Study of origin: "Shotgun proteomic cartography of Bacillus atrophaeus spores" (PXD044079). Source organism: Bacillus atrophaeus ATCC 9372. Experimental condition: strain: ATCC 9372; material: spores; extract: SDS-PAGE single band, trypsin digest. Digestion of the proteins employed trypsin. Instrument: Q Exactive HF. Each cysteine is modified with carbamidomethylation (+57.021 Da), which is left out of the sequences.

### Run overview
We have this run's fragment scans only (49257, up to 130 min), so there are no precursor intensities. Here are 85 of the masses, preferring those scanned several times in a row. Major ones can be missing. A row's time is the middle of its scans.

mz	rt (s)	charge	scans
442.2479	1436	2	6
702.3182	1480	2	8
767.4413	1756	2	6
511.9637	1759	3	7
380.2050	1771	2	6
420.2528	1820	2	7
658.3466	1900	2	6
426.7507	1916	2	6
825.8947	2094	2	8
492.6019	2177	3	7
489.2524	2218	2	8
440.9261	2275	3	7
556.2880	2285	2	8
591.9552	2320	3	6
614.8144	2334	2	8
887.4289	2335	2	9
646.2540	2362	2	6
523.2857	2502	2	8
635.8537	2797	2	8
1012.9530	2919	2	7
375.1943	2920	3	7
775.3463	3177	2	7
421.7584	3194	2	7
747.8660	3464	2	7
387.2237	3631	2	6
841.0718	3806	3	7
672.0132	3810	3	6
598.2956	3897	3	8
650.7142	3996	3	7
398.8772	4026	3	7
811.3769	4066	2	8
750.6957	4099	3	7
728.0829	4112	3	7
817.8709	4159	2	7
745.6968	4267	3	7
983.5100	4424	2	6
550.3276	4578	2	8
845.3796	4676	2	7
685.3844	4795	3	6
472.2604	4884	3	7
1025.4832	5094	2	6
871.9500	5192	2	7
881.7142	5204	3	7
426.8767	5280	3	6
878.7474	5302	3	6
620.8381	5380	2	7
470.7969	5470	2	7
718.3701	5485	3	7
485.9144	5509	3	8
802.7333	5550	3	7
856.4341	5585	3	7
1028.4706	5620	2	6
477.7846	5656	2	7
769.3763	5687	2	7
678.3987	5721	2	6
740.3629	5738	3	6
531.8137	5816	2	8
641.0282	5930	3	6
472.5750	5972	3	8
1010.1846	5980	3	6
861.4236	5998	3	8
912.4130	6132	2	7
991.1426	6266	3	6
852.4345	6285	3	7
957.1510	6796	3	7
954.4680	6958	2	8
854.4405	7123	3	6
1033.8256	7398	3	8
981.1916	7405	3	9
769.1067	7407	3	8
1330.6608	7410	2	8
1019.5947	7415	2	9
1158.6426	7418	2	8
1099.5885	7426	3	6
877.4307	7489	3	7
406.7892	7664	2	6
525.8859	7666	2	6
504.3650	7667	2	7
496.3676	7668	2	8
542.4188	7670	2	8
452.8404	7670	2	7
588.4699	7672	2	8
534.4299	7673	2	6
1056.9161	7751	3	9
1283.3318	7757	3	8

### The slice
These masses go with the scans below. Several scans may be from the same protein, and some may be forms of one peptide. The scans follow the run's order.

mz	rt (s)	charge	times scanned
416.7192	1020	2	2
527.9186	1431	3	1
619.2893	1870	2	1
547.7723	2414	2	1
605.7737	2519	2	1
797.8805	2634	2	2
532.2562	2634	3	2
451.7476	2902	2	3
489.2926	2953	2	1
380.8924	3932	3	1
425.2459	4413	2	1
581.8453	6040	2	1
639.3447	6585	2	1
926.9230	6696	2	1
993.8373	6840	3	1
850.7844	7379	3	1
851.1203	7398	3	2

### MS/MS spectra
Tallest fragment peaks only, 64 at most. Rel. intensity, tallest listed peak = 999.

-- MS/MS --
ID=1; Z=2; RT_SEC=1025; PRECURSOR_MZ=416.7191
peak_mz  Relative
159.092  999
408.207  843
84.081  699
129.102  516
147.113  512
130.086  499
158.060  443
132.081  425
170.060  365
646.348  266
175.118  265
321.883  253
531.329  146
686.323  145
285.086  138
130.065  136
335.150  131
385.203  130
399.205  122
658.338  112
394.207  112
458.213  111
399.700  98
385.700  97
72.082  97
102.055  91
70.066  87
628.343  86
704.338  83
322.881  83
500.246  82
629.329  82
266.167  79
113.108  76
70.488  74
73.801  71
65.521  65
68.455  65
Marked peaks:
- 147.113: y1 +K
- 399.205: y3 +HD
- 704.338: y6 +SFA
- 686.323: b6
- 129.102: y1-H2O
- 130.086: y1-NH3
- 335.150: b6-NH3^2
- 408.207: p-NH3^2
- 84.081: imm K-NH3
Matches:
#1 KSFAHDK (probable)

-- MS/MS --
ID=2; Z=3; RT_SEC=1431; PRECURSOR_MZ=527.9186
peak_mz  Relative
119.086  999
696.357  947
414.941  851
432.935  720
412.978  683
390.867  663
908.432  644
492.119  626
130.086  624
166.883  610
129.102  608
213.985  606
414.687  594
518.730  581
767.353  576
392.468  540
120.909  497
Marked peaks:
- 696.357: y6
- 908.432: y8 +PD
- 129.102: y1-H2O
- 130.086: y1-NH3
Matches:
#1 TDKQSNPDYEGTVK (possible)

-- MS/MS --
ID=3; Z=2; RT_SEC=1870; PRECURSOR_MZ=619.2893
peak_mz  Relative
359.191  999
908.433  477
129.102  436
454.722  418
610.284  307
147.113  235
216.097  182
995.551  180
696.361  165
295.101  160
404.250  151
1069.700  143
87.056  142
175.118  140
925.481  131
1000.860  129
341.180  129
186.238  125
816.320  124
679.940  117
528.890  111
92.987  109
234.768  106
Marked peaks:
- 147.113: y1 +K
- 404.250: y4 +GTV
- 696.361: y6 +YE
- 908.433: y8 +PD
- 454.722: y8^2
- 216.097: b2 +QS
- 129.102: y1-H2O
- 816.320: b7-H2O
- 610.284: p-H2O^2
- 87.056: imm N
Matches:
#1 QSNPDYEGTVK (confident)

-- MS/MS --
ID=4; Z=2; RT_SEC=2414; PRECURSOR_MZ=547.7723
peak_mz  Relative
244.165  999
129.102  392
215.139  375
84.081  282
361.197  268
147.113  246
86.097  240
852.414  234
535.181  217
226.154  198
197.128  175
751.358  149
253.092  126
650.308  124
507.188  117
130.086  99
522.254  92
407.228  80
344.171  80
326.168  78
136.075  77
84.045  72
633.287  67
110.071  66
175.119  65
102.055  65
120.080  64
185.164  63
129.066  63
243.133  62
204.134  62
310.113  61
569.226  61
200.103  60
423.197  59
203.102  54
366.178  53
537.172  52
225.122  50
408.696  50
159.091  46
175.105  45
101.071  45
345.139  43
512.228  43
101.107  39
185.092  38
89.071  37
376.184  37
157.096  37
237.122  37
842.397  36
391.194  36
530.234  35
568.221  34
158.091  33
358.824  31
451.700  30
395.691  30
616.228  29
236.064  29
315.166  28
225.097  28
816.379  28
Marked peaks:
- 147.113: y1 +K
- 244.165: y2 +P
- 407.228: y3 +Y
- 522.254: y4 +D
- 650.308: y5 +Q
- 751.358: y6 +T
- 376.184: y6^2
- 852.414: y7 +T
- 243.133: b2 +EI
- 129.102: y1-H2O
- 130.086: y1-NH3
- 226.154: y2-H2O
- 633.287: y5-NH3
- 225.122: b2-H2O
- 326.168: b3-H2O
- 102.055: a1
- 215.139: a2
- 185.092: int TT-H2O
- 203.102: int TT
- 345.139: int TQD
- 84.045: imm E-H2O
- 84.081: imm K-NH3
- 86.097: imm L/I
- 101.071: imm Q
- 101.107: imm K
- 136.075: imm Y
Matches:
#1 EITTQDYPK (confident)

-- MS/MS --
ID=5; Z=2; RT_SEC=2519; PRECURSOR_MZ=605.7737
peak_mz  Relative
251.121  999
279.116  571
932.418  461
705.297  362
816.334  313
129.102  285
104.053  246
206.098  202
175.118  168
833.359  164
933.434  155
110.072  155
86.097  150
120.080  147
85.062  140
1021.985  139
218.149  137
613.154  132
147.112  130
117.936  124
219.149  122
Marked peaks:
- 147.112: y1 +K
- 218.149: y2 +A
- 705.297: y6
- 833.359: y7 +Q
- 932.418: y8 +V
- 279.116: b2 +MF
- 129.102: y1-H2O
- 816.334: y7-NH3
- 251.121: a2
- 104.053: imm M
- 120.080: imm F
Matches:
#1 MFVQNEEDAK (confident)

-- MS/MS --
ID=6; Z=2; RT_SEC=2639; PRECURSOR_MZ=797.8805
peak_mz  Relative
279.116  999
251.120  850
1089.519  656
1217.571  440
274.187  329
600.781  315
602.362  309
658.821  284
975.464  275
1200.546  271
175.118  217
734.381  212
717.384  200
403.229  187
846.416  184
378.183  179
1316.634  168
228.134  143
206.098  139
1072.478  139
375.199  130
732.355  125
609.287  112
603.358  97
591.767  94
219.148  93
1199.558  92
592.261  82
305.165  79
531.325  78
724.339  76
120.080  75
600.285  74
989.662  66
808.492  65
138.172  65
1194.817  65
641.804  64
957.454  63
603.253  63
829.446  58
Relative to scan 5, the neutral mass is about 384.21 Da heavier. The peaks in common include that scan's b2. Shifted by that mass: scan 5's y1 to 531.325 (y4 here), y2 to 602.362 (y5 here), y6 to 1089.519 (y9 here), y7 to 1217.571 (y10 here), y8 to 1316.634 (y11 here).
Marked peaks:
- 175.118: y1 +R
- 274.187: y2 +V
- 403.229: y3 +E
- 531.325: y4 +K
- 602.362: y5 +A
- 717.384: y6 +D
- 846.416: y7 +E
- 975.464: y8 +E
- 1089.519: y9 +N
- 1217.571: y10 +Q
- 609.287: y10^2
- 1316.634: y11 +V
- 658.821: y11^2
- 732.355: y12^2 +F
- 279.116: b2 +MF
- 378.183: b3 +V
- 957.454: y8-H2O
- 1072.478: y9-NH3
- 1199.558: y10-H2O
- 1200.546: y10-NH3
- 600.285: y10-H2O^2
- 600.781: y10-NH3^2
- 603.253: b5-NH3
- 251.120: a2
- 228.134: int VQ
- 375.199: int FVQ
- 120.080: imm F
Matches:
#1 MFVQNEEDAKEVR (confident)

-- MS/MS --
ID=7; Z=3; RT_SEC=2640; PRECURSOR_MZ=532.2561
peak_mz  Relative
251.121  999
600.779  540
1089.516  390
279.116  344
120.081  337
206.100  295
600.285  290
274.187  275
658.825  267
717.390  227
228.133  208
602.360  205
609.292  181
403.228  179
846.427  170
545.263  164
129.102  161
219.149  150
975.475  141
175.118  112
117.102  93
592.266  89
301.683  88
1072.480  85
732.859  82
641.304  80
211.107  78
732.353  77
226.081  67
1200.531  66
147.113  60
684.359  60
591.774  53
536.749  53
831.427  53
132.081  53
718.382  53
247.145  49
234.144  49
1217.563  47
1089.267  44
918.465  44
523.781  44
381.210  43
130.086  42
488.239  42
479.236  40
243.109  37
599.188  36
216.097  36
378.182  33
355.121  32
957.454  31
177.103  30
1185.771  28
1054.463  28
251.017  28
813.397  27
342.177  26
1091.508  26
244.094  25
Same neutral mass as scan 6, in a different charge state and at about the same time. Shared peaks include that scan's y6, y7, y8, y9, y10, y10^2, y11^2 and y12^2.
Marked peaks:
- 175.118: y1 +R
- 274.187: y2 +V
- 403.228: y3 +E
- 602.360: y5 +AK
- 301.683: y5^2
- 717.390: y6 +D
- 846.427: y7 +E
- 975.475: y8 +E
- 488.239: y8^2
- 1089.516: y9 +N
- 545.263: y9^2
- 1217.563: y10 +Q
- 609.292: y10^2
- 658.825: y11^2 +V
- 732.353: y12^2 +F
- 279.116: b2 +MF
- 378.182: b3 +V
- 957.454: y8-H2O
- 479.236: y8-H2O^2
- 1072.480: y9-NH3
- 536.749: y9-NH3^2
- 1200.531: y10-NH3
- 600.285: y10-H2O^2
- 600.779: y10-NH3^2
- 251.121: a2
- 216.097: int NE-CO
- 219.149: int FV-CO
- 226.081: int NE-H2O
- 228.133: int VQ
- 243.109: int QN
- 244.094: int NE
- 247.145: int FV
- 342.177: int VQN
- 120.081: imm F
- 732.859: y12^2+i
Matches:
#1 MFVQNEEDAKEVR (confident)

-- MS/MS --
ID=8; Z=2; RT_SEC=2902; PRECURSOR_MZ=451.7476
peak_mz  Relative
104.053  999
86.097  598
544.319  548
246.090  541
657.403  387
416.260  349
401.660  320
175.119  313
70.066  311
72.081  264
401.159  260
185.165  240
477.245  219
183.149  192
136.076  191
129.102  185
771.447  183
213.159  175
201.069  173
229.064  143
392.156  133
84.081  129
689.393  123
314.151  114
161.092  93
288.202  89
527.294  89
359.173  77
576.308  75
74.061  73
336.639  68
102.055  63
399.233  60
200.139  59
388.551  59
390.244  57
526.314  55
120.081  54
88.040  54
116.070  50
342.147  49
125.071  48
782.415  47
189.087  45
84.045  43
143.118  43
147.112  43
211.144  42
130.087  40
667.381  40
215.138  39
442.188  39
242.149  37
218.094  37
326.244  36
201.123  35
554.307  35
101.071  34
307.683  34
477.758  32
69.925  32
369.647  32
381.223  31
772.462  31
Marked peaks:
- 175.119: y1 +R
- 288.202: y2 +I
- 416.260: y3 +Q
- 544.319: y4 +Q
- 657.403: y5 +I
- 771.447: y6 +N
- 246.090: b2 +MN
- 359.173: b3 +I
- 399.233: y3-NH3
- 527.294: y4-NH3
- 229.064: b2-NH3
- 342.147: b3-NH3
- 218.094: a2
- 242.149: int IQ
- 84.045: imm Q-NH3
- 86.097: imm L/I
- 101.071: imm Q
- 104.053: imm M
Matches:
#1 MNIQQIR (confident)

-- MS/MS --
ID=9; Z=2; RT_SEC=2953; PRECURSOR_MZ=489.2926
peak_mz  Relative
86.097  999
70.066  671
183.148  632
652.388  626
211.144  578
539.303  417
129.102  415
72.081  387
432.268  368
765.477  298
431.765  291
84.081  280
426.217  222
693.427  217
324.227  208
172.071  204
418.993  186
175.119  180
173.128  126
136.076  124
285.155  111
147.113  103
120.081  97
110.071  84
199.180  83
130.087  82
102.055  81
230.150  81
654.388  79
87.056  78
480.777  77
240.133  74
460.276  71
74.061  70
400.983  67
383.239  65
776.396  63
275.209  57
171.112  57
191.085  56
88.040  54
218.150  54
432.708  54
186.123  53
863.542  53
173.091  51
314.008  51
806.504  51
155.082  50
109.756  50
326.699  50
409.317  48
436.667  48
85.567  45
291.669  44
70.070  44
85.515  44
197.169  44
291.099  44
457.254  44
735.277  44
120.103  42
Marked peaks:
- 147.113: y1 +K
- 275.209: y2 +K
- 693.427: y6
- 806.504: y7 +L
- 863.542: y8 +G
- 432.268: y8^2
- 172.071: b2 +NG
- 285.155: b3 +L
- 129.102: y1-H2O
- 130.087: y1-NH3
- 87.056: a1
- 480.777: p-NH3^2
- 74.061: imm T
- 84.081: imm K-NH3
- 86.097: imm L/I
- 120.081: imm F
Matches:
#1 NGLGLFTKK (confident)
Likely co-fragmented peptide: LPIIIHNR, 2+, precursor 488.31. Ions: y1 175.119, b2 211.144, b3 324.227, y3 426.217, y4 539.303, y5 652.388

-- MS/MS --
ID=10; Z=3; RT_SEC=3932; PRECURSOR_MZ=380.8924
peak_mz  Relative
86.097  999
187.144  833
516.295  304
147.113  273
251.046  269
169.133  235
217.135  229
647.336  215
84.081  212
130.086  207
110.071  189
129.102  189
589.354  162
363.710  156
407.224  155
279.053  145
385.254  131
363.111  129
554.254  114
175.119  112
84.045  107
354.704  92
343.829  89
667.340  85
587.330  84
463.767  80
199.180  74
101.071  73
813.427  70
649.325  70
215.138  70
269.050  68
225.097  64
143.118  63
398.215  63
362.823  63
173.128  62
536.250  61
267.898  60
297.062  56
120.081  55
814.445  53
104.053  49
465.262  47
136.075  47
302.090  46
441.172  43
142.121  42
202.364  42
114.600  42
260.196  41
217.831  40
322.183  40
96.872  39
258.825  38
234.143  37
Marked peaks:
- 147.113: y1 +K
- 260.196: y2 +L
- 187.144: y3^2 +L
- 589.354: y5 +TD
- 363.710: y6^2 +H
- 407.224: y7^2 +S
- 463.767: y8^2 +L
- 215.138: b2 +TL
- 129.102: y1-H2O
- 130.086: y1-NH3
- 354.704: y6-H2O^2
- 225.097: int SH
- 441.172: int SHTD
- 84.081: imm K-NH3
- 86.097: imm L/I
- 110.071: imm H
Matches:
#1 TLLSHTDLLK (confident)

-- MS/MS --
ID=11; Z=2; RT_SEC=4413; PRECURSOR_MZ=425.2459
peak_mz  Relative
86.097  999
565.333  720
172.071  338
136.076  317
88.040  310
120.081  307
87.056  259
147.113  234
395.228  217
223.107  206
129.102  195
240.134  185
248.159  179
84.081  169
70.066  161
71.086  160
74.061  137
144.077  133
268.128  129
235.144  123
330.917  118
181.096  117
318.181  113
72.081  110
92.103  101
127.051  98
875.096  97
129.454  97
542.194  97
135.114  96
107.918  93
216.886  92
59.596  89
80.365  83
Relative to scan 9, this peptide measures about 128.09 Da lighter. Recurring here: that scan's b2 and y1. Moved by the same mass: scan 9's y6 to 565.333 (y5 here).
Marked peaks:
- 147.113: y1 +K
- 248.159: y2 +T
- 395.228: y3 +F
- 565.333: y5 +GL
- 172.071: b2 +NG
- 129.102: y1-H2O
- 268.128: b3-NH3
- 87.056: a1
- 144.077: a2
- 318.181: int GLF
- 74.061: imm T
- 84.081: imm K-NH3
- 86.097: imm L/I
- 120.081: imm F
Matches:
#1 NGLGLFTK (confident)

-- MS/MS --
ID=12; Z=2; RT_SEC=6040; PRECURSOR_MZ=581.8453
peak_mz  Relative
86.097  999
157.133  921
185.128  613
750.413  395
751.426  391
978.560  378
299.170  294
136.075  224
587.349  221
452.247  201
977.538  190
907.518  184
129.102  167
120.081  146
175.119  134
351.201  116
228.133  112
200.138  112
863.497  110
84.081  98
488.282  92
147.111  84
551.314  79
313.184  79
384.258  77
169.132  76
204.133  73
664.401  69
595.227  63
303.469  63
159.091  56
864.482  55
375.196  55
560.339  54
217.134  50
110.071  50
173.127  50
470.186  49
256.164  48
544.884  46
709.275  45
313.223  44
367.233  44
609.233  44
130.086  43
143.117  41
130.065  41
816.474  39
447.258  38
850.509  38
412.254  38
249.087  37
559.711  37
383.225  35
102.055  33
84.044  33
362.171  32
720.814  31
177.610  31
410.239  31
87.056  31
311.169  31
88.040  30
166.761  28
Marked peaks:
- 147.111: y1 +K
- 204.133: y2 +G
- 351.201: y3 +F
- 452.247: y4 +T
- 551.314: y5 +V
- 664.401: y6 +L
- 751.426: y7 +S
- 850.509: y8 +V
- 907.518: y9 +G
- 978.560: y10 +A
- 185.128: b2 +AL
- 256.164: b3 +A
- 313.184: b4 +G
- 412.254: b5 +V
- 129.102: y1-H2O
- 130.086: y1-NH3
- 157.133: a2
- 384.258: a5
- 228.133: int AGV
- 84.081: imm K-NH3
- 86.097: imm L/I
- 120.081: imm F
Matches:
#1 ALAGVSLVTFGK (confident)

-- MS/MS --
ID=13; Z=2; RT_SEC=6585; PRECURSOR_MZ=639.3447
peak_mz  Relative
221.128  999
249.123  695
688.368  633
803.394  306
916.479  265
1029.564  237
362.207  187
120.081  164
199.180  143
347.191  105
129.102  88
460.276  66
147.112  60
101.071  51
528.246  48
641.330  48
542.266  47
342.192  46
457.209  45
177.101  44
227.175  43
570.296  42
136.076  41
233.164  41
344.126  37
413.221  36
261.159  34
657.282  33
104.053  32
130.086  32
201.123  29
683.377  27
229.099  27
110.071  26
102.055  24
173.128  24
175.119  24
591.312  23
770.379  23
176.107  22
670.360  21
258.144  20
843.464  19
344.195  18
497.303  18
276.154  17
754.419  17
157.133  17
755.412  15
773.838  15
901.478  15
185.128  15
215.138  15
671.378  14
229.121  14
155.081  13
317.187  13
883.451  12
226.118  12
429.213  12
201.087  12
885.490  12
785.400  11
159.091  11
Marked peaks:
- 147.112: y1 +K
- 276.154: y2 +E
- 347.191: y3 +A
- 460.276: y4 +L
- 591.312: y5 +M
- 688.368: y6 +P
- 803.394: y7 +D
- 916.479: y8 +I
- 1029.564: y9 +L
- 249.123: b2 +TF
- 362.207: b3 +L
- 129.102: y1-H2O
- 130.086: y1-NH3
- 258.144: y2-H2O
- 670.360: y6-H2O
- 344.195: b3-H2O
- 221.128: a2
- 157.133: int LA-CO
- 185.128: int LA
- 199.180: int LI-CO
- 201.087: int AE
- 227.175: int LI
- 229.099: int PM
- 233.164: int FL-CO
- 261.159: int FL
- 344.126: int DPM
- 413.221: int PMLA
- 457.209: int IDPM
- 542.266: int PMLAE
- 102.055: imm E
- 104.053: imm M
- 120.081: imm F
Matches:
#1 TFLIDPMLAEK (confident)

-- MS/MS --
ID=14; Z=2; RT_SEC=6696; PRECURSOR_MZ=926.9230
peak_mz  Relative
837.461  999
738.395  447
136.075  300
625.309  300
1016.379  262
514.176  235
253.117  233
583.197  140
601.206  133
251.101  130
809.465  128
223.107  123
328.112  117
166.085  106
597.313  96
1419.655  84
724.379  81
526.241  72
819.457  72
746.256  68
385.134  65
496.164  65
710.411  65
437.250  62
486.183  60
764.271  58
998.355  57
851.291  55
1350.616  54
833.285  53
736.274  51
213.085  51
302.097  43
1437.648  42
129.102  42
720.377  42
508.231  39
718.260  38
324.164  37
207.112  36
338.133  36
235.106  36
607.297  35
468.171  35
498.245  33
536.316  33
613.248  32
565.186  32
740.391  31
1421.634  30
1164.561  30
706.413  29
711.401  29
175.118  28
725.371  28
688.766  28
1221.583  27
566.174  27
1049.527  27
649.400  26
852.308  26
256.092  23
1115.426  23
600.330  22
Marked peaks:
- 166.085: y1 +F
- 253.117: y2 +S
- 1016.379: y9
- 526.241: b5
- 625.309: b6 +V
- 738.395: b7 +L
- 837.461: b8 +V
- 1049.527: b10 +PD
- 1164.561: b11 +D
- 1221.583: b12 +G
- 1350.616: b13 +E
- 1437.648: b14 +S
- 235.106: y2-H2O
- 998.355: y9-H2O
- 508.231: b5-H2O
- 607.297: b6-H2O
- 720.377: b7-H2O
- 819.457: b8-H2O
- 1419.655: b14-H2O
- 498.245: a5
- 597.313: a6
- 809.465: a8
- 213.085: int PD
- 223.107: int SY-CO
- 251.101: int SY
- 302.097: int DGE
- 324.164: int SHV
- 328.112: int PDD
- 338.133: int SYS
- 385.134: int PDDG
- 437.250: int LSHV
- 514.176: int PDDGE
- 601.206: int PDDGES
- 136.075: imm Y
Matches:
#1 GMLSHVLVPDDGESYSF (confident)

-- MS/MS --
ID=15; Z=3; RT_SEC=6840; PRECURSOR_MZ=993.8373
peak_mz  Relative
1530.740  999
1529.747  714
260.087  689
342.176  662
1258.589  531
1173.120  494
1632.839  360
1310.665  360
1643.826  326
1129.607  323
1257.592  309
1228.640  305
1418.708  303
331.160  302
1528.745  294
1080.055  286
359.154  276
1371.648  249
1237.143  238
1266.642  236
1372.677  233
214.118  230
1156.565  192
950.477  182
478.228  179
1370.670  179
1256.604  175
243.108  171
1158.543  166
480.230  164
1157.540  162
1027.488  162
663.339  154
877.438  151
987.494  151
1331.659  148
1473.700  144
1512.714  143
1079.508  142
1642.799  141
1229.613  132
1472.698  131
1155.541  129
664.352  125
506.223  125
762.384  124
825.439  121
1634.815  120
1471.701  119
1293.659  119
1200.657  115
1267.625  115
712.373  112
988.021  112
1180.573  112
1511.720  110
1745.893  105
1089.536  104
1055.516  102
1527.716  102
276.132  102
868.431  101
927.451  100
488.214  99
Marked peaks:
- 1129.607: y9
- 1331.659: y11 +SD
- 1418.708: y12 +S
- 1632.839: y14 +TL
- 1080.055: y19^2
- 1173.120: y21^2 +SV
- 1237.143: y22^2 +Q
- 1310.665: y23^2 +F
- 260.087: b3 +SGD
- 359.154: b4 +V
- 506.223: b5 +F
- 1228.640: y22-NH3^2
- 488.214: b5-H2O
- 331.160: a4
- 478.228: a5
- 987.494: p-H2O^3
Matches:
#1 SGDVFQSVNADLITLSSDKNEVIEIER picked at isotope +1 (probable)

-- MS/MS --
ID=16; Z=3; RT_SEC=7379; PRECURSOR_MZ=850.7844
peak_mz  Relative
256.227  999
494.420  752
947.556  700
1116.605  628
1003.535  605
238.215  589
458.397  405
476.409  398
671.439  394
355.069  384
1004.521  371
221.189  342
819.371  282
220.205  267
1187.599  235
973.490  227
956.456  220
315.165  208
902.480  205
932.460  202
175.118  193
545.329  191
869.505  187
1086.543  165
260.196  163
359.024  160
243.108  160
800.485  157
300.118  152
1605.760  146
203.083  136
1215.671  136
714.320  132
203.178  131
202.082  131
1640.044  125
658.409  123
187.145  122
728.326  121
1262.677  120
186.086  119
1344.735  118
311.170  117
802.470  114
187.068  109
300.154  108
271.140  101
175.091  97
Marked peaks:
- 260.196: y2 +IK
- 187.145: y3^2 +L
- 671.439: y6 +GIQ
- 800.485: y7 +E
- 947.556: y8 +F
- 1262.677: y11 +DTV
- 186.086: b2 +NA
- 243.108: b3 +G
- 973.490: b9
- 1086.543: b10 +L
- 1187.599: b11 +T
- 714.320: b7-NH3
- 956.456: b9-NH3
- 300.154: int EGI
Matches:
#1 NAGFQNVEILTTDTVFEGIQLIK (confident)
Likely co-fragmented peptide: AM(ox)LEDISVLTGGEVITEDLGLDLK, 3+, precursor 849.77. Ions: y5 545.329, y6 658.409, y8 902.480, y10 1116.605, y11 1215.671

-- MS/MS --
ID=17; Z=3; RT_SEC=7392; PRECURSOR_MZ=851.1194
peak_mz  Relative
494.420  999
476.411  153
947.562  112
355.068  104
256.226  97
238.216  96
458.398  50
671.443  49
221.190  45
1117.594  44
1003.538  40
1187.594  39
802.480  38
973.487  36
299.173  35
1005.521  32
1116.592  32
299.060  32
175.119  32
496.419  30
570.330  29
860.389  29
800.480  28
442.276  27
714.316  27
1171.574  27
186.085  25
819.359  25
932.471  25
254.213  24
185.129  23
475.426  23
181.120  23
Marked peaks:
- 671.443: y6
- 800.480: y7 +E
- 947.562: y8 +F
- 186.085: b2 +NA
- 860.389: b8
- 973.487: b9 +I
- 1187.594: b11 +LT
- 714.316: b7-NH3
Matches:
#1 NAGFQNVEILTTDTVFEGIQLIK picked at isotope +1 (probable)

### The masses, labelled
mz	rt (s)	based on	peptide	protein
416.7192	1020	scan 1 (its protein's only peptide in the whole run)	KSFAHDK	Recombination factor protein RarA (A0ABM5LZA5) (rests on one peptide)
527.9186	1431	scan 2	TDKQSNPDYEGTVK (uncertain)	YhfM-like domain-containing protein (A0ABN3ZBG3), if the peptide is right
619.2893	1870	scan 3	QSNPDYEGTVK	YhfM-like domain-containing protein (A0ABN3ZBG3)
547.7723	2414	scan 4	EITTQDYPK	Nucleoside-diphosphate-sugar epimerase (A0ABN3ZER5)
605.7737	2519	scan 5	MFVQNEEDAK	Beta-lactamase (A0ABM5LT42)
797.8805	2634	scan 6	MFVQNEEDAKEVR	Beta-lactamase (A0ABM5LT42)
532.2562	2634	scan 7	MFVQNEEDAKEVR	Beta-lactamase (A0ABM5LT42)
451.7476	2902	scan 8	MNIQQIR	Beta-lactamase (A0ABM5LT42)
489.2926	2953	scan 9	NGLGLFTKK	Signal peptidase I (A0ABM5LY92)
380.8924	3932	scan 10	TLLSHTDLLK	Nucleoside-diphosphate-sugar epimerase (A0ABN3ZER5)
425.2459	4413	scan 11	NGLGLFTK	Signal peptidase I (A0ABM5LY92)
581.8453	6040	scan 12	ALAGVSLVTFGK	Late competence protein ComER (A0ABN3ZBG6)
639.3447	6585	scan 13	TFLIDPMLAEK	Beta-lactamase (A0ABM5LT42)
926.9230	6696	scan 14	GMLSHVLVPDDGESYSF	Beta-lactamase (A0ABM5LT42)
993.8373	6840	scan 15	SGDVFQSVNADLITLSSDKNEVIEIER picked at isotope +1	YhfM-like domain-containing protein (A0ABN3ZBG3)
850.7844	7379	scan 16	NAGFQNVEILTTDTVFEGIQLIK	Beta-lactamase (A0ABM5LT42)
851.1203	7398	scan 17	NAGFQNVEILTTDTVFEGIQLIK picked at isotope +1	Beta-lactamase (A0ABM5LT42)

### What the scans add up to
- Scans 3 and 15: 2 peptides of YhfM-like domain-containing protein (BATR1942_02750, A0ABN3ZBG3). These scans cover residues 25-51 and 73-83 of its 131 residues. Scan 2 may belong here too.
- Scans 4 and 10: 2 peptides of Nucleoside-diphosphate-sugar epimerase (BATR1942_12880, A0ABN3ZER5). These scans cover residues 130-138 and 190-199 of its 254 residues.
- Scans 5, 6, 7, 8, 13, 14, 16 and 17: 6 peptides of Beta-lactamase (BATR1942_00315, A0ABM5LT42). These scans cover residues 1-7, 19-29, 88-123 and 237-253 of its 253 residues.
- Scans 9 and 11: 2 peptides of Signal peptidase I (BATR1942_09535, A0ABM5LY92). These scans cover residues 156-164 of its 184 residues.